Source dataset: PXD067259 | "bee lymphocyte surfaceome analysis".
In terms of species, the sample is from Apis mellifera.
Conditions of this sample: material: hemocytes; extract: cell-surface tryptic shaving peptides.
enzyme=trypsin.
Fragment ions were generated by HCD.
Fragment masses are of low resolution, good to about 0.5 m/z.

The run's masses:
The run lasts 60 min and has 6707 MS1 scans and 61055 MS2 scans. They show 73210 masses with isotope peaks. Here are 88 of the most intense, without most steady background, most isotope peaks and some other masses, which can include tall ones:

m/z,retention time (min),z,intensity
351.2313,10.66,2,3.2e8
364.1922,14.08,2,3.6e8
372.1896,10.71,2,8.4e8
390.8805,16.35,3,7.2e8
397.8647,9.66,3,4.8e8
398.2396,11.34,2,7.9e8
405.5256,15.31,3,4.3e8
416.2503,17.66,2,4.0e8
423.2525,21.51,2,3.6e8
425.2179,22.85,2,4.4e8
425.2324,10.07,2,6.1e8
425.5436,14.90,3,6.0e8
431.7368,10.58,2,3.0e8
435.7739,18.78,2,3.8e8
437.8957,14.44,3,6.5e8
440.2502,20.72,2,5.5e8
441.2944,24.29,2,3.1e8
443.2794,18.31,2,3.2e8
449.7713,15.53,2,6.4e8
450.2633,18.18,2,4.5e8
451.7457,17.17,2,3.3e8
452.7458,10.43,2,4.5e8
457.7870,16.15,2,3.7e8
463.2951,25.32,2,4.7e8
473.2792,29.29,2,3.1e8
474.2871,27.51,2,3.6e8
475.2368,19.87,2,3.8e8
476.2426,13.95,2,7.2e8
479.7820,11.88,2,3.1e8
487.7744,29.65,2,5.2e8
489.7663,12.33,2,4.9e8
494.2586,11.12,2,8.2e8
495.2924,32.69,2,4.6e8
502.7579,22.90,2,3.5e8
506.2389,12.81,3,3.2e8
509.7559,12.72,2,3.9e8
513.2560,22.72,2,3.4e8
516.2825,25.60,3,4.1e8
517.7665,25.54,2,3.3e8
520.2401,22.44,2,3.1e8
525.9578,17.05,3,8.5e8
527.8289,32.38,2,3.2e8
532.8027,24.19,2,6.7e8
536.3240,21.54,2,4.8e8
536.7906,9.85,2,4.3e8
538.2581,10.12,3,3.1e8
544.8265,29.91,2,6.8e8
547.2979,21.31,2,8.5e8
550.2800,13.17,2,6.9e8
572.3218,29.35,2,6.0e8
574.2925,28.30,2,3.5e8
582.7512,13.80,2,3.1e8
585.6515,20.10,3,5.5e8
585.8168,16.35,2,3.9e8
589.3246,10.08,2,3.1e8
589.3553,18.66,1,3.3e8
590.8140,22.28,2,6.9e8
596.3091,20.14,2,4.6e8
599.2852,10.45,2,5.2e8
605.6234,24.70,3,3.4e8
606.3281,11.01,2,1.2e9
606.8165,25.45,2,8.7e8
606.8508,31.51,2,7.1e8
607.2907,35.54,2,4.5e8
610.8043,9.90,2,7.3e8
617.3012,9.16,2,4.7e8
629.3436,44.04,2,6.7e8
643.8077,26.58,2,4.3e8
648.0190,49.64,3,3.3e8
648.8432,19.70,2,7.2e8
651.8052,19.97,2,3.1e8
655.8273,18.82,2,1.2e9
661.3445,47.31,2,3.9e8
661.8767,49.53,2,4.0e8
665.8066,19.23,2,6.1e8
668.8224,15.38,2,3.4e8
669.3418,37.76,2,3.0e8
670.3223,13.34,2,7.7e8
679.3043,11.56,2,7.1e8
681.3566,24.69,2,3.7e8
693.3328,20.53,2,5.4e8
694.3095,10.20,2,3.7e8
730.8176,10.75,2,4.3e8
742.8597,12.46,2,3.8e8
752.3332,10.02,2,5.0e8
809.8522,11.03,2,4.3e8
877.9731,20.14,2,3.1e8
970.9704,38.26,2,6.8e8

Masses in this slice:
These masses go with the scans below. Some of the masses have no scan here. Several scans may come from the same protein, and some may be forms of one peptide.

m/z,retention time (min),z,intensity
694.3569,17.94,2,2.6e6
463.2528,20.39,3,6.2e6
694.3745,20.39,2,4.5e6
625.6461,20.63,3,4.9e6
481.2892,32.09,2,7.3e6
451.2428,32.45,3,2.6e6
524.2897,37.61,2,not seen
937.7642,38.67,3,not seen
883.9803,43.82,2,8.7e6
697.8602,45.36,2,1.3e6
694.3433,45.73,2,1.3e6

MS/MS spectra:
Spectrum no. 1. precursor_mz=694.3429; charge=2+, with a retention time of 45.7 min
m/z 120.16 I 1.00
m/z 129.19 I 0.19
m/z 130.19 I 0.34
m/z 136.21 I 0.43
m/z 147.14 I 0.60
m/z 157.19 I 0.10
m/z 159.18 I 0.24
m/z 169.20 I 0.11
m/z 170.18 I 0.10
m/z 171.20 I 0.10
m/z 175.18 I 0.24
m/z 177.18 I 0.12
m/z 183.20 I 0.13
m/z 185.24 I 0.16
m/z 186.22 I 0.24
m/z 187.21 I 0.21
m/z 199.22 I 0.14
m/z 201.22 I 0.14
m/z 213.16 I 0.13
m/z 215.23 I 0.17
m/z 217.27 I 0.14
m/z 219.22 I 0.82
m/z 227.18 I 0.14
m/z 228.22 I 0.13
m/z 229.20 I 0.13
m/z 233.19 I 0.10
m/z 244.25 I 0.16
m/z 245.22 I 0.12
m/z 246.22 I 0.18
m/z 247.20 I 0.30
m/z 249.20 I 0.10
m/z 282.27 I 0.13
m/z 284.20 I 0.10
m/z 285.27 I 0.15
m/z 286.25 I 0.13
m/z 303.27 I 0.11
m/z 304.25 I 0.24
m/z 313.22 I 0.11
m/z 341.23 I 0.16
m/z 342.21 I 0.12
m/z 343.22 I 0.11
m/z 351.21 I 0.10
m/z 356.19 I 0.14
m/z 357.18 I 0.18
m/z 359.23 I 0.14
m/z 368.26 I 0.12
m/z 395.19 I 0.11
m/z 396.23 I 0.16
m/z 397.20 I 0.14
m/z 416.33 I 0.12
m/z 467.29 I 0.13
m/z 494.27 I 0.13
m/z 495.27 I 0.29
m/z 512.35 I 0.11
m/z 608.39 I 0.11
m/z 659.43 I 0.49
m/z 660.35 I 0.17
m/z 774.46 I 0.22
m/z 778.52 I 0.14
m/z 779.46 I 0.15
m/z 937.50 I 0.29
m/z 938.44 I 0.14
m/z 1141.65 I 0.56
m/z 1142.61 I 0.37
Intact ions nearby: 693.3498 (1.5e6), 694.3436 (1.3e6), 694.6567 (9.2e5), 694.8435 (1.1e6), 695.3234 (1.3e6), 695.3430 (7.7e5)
Candidate: FVGFYDGWIAGR, near certain
Protein: Galactosylgalactosylxylosylprotein 3-beta-glucuronosyltransferase (LOC411457, A0A7M7M123)
Assigned peaks:
* 136.21 = Imm-Y
* 157.19 = y(1)-H2O+
* 159.18 = Imm-W
* 175.18 = y(1)+
* 219.22 = a(2)+
* 247.20 = b(2)+
* 285.27 = y(3)-H2O+
* 303.27 = y(3)+
* 304.25 = b(3)+
* 416.33 = y(4)+
* 659.43 = y(6)+
* 660.35 = y(6)+ iso1
* 774.46 = y(7)+
* 937.50 = y(8)+
* 938.44 = y(8)+ iso1
* 1141.65 = y(10)+
* 1142.61 = y(10)+ iso1

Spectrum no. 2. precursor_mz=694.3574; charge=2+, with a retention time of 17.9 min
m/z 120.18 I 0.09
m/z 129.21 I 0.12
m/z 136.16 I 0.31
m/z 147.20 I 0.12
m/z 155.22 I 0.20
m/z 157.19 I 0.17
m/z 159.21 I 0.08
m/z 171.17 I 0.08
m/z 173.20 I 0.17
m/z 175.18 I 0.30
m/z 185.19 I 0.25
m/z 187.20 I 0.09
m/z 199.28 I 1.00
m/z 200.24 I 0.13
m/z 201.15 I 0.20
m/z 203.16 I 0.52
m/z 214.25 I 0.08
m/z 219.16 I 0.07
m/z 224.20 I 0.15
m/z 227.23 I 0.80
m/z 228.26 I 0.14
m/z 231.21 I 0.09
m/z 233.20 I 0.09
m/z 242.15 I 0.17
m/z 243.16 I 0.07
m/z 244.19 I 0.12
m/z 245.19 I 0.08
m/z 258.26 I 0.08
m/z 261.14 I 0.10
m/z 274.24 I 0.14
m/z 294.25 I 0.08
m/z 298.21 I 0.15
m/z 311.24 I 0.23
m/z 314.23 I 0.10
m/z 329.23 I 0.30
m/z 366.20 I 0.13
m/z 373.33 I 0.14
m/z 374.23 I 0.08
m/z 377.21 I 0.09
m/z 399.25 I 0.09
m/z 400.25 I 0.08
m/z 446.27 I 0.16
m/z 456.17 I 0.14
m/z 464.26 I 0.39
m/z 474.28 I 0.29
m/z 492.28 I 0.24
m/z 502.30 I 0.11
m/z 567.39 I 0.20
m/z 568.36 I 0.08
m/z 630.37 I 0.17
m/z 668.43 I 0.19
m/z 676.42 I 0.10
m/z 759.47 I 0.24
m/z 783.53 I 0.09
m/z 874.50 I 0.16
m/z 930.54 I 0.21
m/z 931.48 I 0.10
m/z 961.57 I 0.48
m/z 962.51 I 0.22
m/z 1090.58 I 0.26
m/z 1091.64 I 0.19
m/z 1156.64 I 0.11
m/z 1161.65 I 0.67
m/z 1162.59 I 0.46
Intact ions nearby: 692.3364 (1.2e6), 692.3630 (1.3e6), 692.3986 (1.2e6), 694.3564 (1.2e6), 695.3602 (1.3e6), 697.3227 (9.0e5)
Candidate: LLAESDEQEVVR, near certain
Protein: Vacuolar protein sorting-associated protein 45 (727031, A0A7M7GBR6)
Assigned peaks:
* 157.19 = y(1)-H2O+
* 175.18 = y(1)+
* 199.28 = a(2)+
* 227.23 = b(2)+
* 274.24 = y(2)+
* 298.21 = b(3)+
* 373.33 = y(3)+
* 399.25 = a(4)+
* 502.30 = y(4)+
* 630.37 = y(5)+
* 759.47 = y(6)+
* 874.50 = y(7)+
* 961.57 = y(8)+
* 962.51 = y(8)+ iso1
* 1090.58 = y(9)+
* 1091.64 = y(9)+ iso1
* 1161.65 = y(10)+
* 1162.59 = y(10)+ iso1

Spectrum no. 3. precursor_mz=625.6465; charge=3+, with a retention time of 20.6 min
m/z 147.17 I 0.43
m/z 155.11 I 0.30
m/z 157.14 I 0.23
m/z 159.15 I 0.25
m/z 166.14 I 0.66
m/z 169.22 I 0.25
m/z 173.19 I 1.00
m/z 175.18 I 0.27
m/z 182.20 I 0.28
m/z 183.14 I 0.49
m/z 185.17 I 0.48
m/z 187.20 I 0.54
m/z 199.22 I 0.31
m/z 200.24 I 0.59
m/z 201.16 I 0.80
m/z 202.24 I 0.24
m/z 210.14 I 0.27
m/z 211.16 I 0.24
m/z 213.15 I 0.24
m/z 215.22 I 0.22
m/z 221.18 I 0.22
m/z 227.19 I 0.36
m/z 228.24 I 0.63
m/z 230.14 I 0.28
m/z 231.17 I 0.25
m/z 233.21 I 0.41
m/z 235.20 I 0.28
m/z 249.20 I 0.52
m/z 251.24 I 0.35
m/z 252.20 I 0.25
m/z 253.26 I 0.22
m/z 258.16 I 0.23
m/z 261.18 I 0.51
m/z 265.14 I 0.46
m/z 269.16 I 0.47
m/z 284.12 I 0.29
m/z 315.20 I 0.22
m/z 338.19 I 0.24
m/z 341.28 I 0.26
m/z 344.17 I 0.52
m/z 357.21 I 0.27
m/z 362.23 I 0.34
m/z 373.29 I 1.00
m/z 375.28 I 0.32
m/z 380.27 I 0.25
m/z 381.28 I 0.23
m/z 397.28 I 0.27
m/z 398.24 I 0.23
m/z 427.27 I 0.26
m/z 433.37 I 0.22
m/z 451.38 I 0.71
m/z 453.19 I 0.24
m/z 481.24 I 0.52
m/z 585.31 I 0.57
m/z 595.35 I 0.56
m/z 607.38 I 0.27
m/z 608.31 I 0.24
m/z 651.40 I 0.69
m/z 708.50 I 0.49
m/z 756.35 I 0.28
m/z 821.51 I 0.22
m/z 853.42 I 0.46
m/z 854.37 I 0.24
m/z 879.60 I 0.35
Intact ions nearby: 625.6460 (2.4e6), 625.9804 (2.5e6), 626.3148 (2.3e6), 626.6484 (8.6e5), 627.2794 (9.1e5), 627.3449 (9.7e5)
Candidate: LTEHNLLGGSPGNPDPEK, near certain
Protein: Golgi-specific brefeldin A-resistance guanine nucleotide exchange factor 1 (LOC727312, A0A7M7MTU0)
Assigned peaks:
* 147.17 = y(1)+
* 187.20 = a(2)+
* 215.22 = b(2)+
* 258.16 = y(2)-H2O+
* 344.17 = b(3)+
* 373.29 = y(3)+
* 427.27 = y(8)++
* 481.24 = b(4)+
* 585.31 = y(5)+
* 595.35 = b(5)+
* 708.50 = b(6)+
* 756.35 = y(7)+
* 821.51 = b(7)+
* 853.42 = y(8)+
* 854.37 = y(8)+ iso1

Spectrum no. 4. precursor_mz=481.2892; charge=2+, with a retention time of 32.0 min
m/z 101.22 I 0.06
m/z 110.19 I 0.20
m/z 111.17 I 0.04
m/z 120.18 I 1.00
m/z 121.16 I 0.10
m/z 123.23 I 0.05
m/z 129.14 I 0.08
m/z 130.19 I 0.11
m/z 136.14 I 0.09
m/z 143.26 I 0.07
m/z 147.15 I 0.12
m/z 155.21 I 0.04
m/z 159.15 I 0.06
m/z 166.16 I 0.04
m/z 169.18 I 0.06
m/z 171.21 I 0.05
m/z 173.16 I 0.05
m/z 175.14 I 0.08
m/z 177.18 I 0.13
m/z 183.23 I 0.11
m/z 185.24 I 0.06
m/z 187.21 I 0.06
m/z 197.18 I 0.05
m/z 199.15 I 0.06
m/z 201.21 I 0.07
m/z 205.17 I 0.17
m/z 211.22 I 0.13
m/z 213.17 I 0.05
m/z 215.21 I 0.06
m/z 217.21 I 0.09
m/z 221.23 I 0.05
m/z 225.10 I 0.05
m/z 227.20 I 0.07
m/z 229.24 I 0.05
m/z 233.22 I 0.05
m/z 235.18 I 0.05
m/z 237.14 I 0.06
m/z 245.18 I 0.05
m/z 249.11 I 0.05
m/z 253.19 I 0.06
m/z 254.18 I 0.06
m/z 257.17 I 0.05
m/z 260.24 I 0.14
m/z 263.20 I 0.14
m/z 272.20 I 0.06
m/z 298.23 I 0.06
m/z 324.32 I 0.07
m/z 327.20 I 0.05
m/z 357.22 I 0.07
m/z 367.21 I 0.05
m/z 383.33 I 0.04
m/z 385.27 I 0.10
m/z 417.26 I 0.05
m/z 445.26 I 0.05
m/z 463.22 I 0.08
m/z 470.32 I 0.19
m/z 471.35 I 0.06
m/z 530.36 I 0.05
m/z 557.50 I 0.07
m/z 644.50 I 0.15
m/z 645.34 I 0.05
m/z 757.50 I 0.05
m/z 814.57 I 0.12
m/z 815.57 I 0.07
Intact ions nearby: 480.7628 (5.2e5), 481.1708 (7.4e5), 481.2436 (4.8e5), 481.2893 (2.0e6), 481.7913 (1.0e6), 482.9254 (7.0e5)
Candidate: FGLSSPIIK, near certain
Protein: Galactosylgalactosylxylosylprotein 3-beta-glucuronosyltransferase (LOC411457, A0A7M7M123)
Assigned peaks:
* 129.14 = y(1)-H2O+
* 130.19 = y(1)-NH3+
* 147.15 = y(1)+
* 177.18 = a(2)+
* 187.21 = b(2)-H2O+
* 205.17 = b(2)+
* 260.24 = y(2)+
* 470.32 = y(4)+
* 471.35 = y(4)+ iso1
* 557.50 = y(5)+
* 644.50 = y(6)+
* 645.34 = y(6)+ iso1
* 757.50 = y(7)+
* 814.57 = y(8)+
* 815.57 = b(8)+

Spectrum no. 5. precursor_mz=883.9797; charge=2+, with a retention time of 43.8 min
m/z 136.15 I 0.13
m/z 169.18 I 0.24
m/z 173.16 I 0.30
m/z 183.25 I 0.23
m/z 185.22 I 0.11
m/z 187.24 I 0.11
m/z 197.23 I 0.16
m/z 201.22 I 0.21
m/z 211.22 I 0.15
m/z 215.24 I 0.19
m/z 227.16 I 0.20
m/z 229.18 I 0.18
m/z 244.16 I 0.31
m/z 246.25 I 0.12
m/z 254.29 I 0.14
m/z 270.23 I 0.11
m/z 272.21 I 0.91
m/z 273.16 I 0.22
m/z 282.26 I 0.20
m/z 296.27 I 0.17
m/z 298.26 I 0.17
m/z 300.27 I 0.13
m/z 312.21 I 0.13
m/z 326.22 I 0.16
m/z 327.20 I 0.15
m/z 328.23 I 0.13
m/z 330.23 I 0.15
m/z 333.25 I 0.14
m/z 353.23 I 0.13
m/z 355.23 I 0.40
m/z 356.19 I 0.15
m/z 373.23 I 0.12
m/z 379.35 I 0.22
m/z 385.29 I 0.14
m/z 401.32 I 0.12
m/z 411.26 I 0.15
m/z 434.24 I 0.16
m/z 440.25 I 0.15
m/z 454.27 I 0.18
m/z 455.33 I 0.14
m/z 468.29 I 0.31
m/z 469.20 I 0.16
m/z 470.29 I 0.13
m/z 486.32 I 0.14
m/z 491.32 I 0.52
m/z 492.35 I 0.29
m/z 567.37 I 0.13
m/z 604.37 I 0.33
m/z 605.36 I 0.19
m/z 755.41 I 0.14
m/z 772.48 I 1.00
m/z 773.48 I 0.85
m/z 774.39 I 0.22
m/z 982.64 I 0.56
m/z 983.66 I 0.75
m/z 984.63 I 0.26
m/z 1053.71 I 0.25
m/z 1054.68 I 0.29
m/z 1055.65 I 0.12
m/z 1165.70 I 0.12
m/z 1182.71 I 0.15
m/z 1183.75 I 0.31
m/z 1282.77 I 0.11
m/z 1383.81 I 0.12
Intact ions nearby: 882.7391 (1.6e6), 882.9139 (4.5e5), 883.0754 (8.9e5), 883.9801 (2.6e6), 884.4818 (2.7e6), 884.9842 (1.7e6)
Candidate: DGVLTVEAPLPAIGTGEK, near certain
Protein: Alpha-crystallin B chain isoform X1 (LOC408875, A0A7M7R4W5)
Assigned peaks:
* 173.16 = b(2)+
* 244.16 = a(3)+
* 272.21 = b(3)+
* 333.25 = y(3)+
* 385.29 = b(4)+
* 434.24 = y(4)+
* 468.29 = b(5)-H2O+
* 486.32 = b(5)+
* 491.32 = y(5)+
* 567.37 = b(6)-H2O+
* 604.37 = y(6)+
* 772.48 = y(8)+
* 982.64 = y(10)+
* 1053.71 = y(11)+
* 1165.70 = y(12)-NH3+
* 1182.71 = y(12)+

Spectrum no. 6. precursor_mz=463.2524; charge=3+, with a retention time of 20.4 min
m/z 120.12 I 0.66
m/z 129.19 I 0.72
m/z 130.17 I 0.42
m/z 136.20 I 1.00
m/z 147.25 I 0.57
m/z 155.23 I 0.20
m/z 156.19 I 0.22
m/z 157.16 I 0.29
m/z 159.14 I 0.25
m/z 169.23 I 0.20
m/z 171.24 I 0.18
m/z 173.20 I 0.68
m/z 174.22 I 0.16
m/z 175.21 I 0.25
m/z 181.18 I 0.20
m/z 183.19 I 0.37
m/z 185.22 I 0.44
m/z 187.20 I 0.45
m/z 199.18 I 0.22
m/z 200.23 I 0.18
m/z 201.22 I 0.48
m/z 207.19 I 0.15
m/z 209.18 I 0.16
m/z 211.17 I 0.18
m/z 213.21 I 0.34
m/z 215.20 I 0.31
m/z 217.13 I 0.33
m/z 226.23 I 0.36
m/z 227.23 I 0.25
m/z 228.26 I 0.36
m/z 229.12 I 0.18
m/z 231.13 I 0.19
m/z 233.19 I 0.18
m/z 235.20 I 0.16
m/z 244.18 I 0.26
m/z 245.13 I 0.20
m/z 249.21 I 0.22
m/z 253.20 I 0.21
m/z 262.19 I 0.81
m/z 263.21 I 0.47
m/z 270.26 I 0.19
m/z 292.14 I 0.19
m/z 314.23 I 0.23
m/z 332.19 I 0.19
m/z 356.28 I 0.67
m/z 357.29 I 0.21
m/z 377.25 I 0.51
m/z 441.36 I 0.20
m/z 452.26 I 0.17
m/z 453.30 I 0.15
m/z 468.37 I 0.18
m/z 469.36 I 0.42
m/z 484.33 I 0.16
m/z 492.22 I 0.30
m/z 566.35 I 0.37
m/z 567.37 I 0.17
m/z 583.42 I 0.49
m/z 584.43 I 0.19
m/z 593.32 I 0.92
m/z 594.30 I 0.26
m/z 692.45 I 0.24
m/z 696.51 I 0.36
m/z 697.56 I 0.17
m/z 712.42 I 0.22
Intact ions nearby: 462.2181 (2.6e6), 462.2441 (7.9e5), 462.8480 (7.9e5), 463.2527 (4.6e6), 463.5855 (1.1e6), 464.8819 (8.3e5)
Candidate: KGVAINLVTDDDK, near certain
Protein: Eukaryotic initiation factor 4A (411989, A0A7M7R795)
Assigned peaks:
* 129.19 = y(1)-H2O+
* 147.25 = y(1)+
* 235.20 = b(5)++
* 244.18 = y(2)-H2O+
* 262.19 = y(2)+
* 356.28 = b(4)+
* 357.29 = b(4)+ iso1
* 377.25 = y(3)+
* 441.36 = a(5)+
* 469.36 = b(5)+
* 492.22 = y(4)+
* 583.42 = b(6)+
* 584.43 = b(6)+ iso1
* 593.32 = y(5)+
* 594.30 = y(5)+ iso1
* 692.45 = y(6)+
* 696.51 = b(7)+
* 697.56 = b(7)+ iso1

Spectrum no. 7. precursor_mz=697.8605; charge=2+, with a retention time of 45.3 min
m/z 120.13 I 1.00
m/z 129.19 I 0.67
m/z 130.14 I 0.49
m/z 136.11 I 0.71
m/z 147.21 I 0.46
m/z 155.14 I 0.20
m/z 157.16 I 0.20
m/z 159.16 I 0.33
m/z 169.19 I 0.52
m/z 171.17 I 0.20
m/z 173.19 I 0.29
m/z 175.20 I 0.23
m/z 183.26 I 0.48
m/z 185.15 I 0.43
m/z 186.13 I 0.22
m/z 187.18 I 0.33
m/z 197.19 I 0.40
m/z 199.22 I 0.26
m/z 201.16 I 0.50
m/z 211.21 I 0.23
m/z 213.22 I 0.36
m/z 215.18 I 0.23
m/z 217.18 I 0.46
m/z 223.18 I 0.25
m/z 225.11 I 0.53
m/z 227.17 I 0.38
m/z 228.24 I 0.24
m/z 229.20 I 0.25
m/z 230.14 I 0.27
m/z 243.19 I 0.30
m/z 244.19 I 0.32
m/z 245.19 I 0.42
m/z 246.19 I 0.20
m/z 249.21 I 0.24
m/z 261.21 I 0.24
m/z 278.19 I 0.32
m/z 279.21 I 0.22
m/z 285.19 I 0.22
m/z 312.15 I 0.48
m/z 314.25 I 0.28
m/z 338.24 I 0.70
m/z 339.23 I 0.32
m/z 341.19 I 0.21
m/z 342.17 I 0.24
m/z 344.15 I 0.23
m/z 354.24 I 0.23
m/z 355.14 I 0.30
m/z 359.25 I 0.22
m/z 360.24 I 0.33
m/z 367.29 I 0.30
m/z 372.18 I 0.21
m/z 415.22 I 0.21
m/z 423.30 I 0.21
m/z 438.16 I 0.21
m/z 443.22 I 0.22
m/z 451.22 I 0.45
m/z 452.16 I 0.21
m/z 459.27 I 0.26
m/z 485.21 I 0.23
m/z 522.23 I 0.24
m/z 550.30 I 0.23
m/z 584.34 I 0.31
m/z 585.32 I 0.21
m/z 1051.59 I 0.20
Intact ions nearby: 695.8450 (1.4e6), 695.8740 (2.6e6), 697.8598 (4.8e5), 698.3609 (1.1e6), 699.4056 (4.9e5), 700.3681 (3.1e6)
Candidate: FPVDMAGFAVNVK, near certain
Protein: Galactosylgalactosylxylosylprotein 3-beta-glucuronosyltransferase (LOC411457, A0A7M7M123)
Assigned peaks:
* 129.19 = y(1)-H2O+
* 147.21 = y(1)+
* 217.18 = a(2)+
* 227.17 = b(2)-H2O+
* 229.20 = y(2)-NH3+
* 245.19 = b(2)+
* 342.17 = y(3)-H2O+
* 344.15 = b(3)+
* 360.24 = y(3)+
* 459.27 = b(4)+ or y(4)+
* 1051.59 = y(10)+

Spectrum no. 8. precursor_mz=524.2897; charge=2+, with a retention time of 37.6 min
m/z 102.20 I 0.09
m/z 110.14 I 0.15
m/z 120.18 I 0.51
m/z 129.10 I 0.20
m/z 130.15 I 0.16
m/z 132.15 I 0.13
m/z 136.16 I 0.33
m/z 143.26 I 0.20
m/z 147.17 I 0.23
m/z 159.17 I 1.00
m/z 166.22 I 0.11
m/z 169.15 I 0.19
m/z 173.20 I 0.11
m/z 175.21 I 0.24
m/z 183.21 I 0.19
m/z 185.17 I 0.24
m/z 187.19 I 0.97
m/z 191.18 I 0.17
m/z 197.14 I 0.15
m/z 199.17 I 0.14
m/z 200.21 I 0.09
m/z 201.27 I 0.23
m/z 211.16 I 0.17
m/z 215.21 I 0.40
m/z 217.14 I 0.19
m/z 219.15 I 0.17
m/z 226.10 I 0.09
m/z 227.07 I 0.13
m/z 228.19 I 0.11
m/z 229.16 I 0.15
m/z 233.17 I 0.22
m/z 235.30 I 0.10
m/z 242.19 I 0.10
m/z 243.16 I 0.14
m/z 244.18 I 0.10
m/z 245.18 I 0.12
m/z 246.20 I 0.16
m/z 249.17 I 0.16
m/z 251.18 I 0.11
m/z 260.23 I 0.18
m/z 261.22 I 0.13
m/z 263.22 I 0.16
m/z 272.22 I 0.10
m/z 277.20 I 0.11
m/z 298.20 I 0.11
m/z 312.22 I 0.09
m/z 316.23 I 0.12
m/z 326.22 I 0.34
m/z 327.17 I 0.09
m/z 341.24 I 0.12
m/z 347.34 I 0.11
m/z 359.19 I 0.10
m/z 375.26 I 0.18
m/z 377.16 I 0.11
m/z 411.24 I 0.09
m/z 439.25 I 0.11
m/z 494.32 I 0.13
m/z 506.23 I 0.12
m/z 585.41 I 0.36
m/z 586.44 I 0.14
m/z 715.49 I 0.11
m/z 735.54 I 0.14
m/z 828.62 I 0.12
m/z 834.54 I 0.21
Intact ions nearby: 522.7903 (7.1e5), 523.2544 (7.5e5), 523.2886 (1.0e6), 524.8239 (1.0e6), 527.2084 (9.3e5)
Candidate: SVEFPIDLK, near certain
Protein: ubiquitinyl hydrolase 1 (LOC726488, A0A7M7MP49)
Assigned peaks:
* 120.18 = Imm-F
* 129.10 = y(1)-H2O+
* 147.17 = y(1)+
* 159.17 = a(2)+
* 169.15 = b(2)-H2O+
* 187.19 = b(2)+
* 242.19 = y(2)-H2O+
* 243.16 = y(2)-NH3+
* 260.23 = y(2)+
* 298.20 = b(3)-H2O+
* 316.23 = b(3)+
* 375.26 = y(3)+
* 585.41 = y(5)+
* 586.44 = y(5)+ iso1
* 715.49 = y(6)-NH3+

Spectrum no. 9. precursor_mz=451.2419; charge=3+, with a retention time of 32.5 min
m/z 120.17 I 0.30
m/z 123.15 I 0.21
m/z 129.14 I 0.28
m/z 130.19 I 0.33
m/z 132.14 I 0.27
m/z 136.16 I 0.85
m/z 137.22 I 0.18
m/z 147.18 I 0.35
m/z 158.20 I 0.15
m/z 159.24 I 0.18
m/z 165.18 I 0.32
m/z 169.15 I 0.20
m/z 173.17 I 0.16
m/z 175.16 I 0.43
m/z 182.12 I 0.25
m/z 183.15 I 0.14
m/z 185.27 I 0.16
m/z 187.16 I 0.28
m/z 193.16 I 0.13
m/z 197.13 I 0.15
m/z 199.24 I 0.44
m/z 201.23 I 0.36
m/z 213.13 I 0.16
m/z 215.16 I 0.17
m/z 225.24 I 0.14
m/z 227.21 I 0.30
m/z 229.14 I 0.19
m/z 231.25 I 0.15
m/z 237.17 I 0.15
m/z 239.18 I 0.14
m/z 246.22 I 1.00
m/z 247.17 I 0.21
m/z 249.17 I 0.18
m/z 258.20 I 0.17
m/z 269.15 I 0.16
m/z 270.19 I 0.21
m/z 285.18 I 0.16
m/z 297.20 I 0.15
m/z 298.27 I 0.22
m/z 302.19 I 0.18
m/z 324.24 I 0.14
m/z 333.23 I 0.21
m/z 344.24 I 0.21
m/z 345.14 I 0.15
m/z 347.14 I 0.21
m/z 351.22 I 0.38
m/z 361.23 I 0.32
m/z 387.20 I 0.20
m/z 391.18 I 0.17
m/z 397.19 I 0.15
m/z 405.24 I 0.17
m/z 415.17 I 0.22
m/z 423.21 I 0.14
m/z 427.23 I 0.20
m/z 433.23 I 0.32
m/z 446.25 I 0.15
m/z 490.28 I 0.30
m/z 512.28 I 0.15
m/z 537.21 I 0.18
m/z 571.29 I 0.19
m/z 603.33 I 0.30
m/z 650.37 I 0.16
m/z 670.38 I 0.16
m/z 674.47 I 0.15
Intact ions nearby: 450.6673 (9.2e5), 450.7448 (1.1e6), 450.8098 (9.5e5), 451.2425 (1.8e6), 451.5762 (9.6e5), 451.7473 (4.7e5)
Candidate: NVHWLVIEDAR, very likely
Protein: Galactosylgalactosylxylosylprotein 3-beta-glucuronosyltransferase (LOC411457, A0A7M7M123)
Assigned peaks:
* 159.24 = Imm-W
* 175.16 = y(1)+
* 197.13 = b(2)-NH3+
* 229.14 = y(2)-NH3+
* 246.22 = y(2)+
* 269.15 = b(4)++
* 302.19 = y(5)++
* 333.23 = b(3)-H2O+
* 344.24 = y(3)-NH3+
* 351.22 = b(3)+
* 361.23 = y(3)+
* 490.28 = y(4)+
* 537.21 = b(4)+
* 603.33 = y(5)+
* 650.37 = b(5)+

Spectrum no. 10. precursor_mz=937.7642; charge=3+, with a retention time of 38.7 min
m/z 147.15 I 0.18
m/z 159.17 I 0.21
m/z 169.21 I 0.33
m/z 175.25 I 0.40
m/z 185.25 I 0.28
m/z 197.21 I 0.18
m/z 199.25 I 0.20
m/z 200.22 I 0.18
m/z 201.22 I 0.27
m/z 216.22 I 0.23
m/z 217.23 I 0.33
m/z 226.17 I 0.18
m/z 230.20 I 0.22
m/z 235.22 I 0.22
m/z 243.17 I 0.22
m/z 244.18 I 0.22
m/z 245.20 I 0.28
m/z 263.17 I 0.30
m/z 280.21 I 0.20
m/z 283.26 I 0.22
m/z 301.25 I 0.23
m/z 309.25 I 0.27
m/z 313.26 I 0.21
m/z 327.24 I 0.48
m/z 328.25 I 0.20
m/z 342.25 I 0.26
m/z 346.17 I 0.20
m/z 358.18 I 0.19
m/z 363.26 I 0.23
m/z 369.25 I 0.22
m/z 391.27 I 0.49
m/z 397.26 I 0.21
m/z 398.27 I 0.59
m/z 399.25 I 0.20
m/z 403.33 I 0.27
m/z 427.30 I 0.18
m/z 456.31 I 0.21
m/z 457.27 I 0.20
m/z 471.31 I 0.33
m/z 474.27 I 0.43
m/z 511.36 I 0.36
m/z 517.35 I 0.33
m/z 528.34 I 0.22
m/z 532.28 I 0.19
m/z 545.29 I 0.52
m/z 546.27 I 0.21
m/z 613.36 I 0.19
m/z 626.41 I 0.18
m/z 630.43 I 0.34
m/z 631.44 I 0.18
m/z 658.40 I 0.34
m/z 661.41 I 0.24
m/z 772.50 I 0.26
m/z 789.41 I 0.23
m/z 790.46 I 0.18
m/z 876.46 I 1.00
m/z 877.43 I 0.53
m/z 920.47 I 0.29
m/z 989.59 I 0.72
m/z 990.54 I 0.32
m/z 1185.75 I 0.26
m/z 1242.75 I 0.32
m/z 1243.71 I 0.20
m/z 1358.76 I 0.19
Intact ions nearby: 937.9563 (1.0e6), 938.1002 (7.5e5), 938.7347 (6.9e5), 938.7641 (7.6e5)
Candidate: FDQIADFNTGGSAEDGPVLSQEEVER via the M+1 peak, very likely
Protein: Galactosylgalactosylxylosylprotein 3-beta-glucuronosyltransferase (LOC411457, A0A7M7M123)
Assigned peaks:
* 175.25 = y(1)+
* 235.22 = a(2)+
* 245.20 = b(2)-H2O+
* 263.17 = b(2)+
* 363.26 = a(3)+
* 391.27 = b(3)+
* 403.33 = y(3)+
* 532.28 = y(4)+
* 661.41 = y(5)+
* 772.50 = y(6)-NH3+
* 789.41 = y(6)+
* 876.46 = y(7)+
* 877.43 = y(7)+ iso1
* 989.59 = y(8)+
* 990.54 = y(8)+ iso1
* 1185.75 = y(10)+
* 1242.75 = y(11)+
* 1243.71 = y(11)+ iso1

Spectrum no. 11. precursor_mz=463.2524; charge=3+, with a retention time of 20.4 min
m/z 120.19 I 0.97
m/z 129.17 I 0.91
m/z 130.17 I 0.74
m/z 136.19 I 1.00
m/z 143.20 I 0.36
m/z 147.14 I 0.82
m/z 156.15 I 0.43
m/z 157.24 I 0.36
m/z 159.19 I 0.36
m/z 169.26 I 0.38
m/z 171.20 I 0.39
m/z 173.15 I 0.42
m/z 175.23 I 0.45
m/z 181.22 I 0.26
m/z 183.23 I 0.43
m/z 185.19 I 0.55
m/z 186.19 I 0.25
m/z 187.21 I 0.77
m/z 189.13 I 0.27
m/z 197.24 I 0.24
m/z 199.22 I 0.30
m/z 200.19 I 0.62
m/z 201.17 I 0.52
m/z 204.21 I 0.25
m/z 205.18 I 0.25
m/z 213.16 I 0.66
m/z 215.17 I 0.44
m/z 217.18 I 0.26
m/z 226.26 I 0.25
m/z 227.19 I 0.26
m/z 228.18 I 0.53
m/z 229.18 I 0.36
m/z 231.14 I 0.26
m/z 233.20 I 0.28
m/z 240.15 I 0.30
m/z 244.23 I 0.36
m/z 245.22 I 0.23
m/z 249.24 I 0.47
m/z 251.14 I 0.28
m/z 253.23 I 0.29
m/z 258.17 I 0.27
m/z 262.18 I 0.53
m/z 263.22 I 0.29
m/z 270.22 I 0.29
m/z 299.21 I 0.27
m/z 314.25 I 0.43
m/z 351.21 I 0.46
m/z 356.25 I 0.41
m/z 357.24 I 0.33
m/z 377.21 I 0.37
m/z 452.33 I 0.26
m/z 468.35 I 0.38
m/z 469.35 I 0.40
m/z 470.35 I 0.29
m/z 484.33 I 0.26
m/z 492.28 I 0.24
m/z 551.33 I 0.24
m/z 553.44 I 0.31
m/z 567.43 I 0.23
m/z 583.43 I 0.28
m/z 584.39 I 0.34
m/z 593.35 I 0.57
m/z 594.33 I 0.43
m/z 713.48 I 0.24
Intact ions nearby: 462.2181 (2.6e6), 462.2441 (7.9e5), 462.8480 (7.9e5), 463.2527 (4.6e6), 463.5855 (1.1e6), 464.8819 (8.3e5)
Same precursor as scan 6 and at about the same time. Recurring here: scan 6's b(4)+, b(5)+, b(6)+, y(1)+, y(2)+, y(3)+, y(4)+ and y(5)+.
Candidate: KGVAINLVTDDDK, near certain
Protein: Eukaryotic initiation factor 4A (411989, A0A7M7R795)
Assigned peaks:
* 129.17 = y(1)-H2O+
* 143.20 = b(3)++
* 147.14 = y(1)+
* 189.13 = y(3)++
* 262.18 = y(2)+
* 356.25 = b(4)+
* 377.21 = y(3)+
* 452.33 = b(5)-NH3+
* 469.35 = b(5)+
* 492.28 = y(4)+
* 583.43 = b(6)+
* 593.35 = y(5)+

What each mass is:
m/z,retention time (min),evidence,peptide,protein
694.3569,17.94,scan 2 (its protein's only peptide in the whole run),LLAESDEQEVVR,Vacuolar protein sorting-associated protein 45 (A0A7M7GBR6) (rests on one peptide)
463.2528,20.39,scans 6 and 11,KGVAINLVTDDDK,Eukaryotic initiation factor 4A (A0A7M7R795)
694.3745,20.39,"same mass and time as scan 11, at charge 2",KGVAINLVTDDDK,Eukaryotic initiation factor 4A (A0A7M7R795)
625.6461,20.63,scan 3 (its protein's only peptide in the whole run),LTEHNLLGGSPGNPDPEK,Golgi-specific brefeldin A-resistance guanine nucleotide exchange factor 1 (A0A7M7MTU0) (rests on one peptide)
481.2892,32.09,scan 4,FGLSSPIIK,Galactosylgalactosylxylosylprotein 3-beta-glucuronosyltransferase (A0A7M7M123)
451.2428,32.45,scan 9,NVHWLVIEDAR,Galactosylgalactosylxylosylprotein 3-beta-glucuronosyltransferase (A0A7M7M123)
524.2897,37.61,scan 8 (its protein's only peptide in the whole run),SVEFPIDLK,ubiquitinyl hydrolase 1 (A0A7M7MP49) (rests on one peptide)
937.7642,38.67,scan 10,FDQIADFNTGGSAEDGPVLSQEEVER via the M+1 peak,Galactosylgalactosylxylosylprotein 3-beta-glucuronosyltransferase (A0A7M7M123)
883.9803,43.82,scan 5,DGVLTVEAPLPAIGTGEK,Alpha-crystallin B chain isoform X1 (A0A7M7R4W5)
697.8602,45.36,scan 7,FPVDMAGFAVNVK,Galactosylgalactosylxylosylprotein 3-beta-glucuronosyltransferase (A0A7M7M123)
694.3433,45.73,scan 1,FVGFYDGWIAGR,Galactosylgalactosylxylosylprotein 3-beta-glucuronosyltransferase (A0A7M7M123)

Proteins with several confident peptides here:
- Scans 1, 4, 7, 9 and 10: 5 peptides of Galactosylgalactosylxylosylprotein 3-beta-glucuronosyltransferase (LOC411457, A0A7M7M123). These scans cover residues 30-55, 163-173, 265-273, 277-288 and 290-302 of its 379 residues.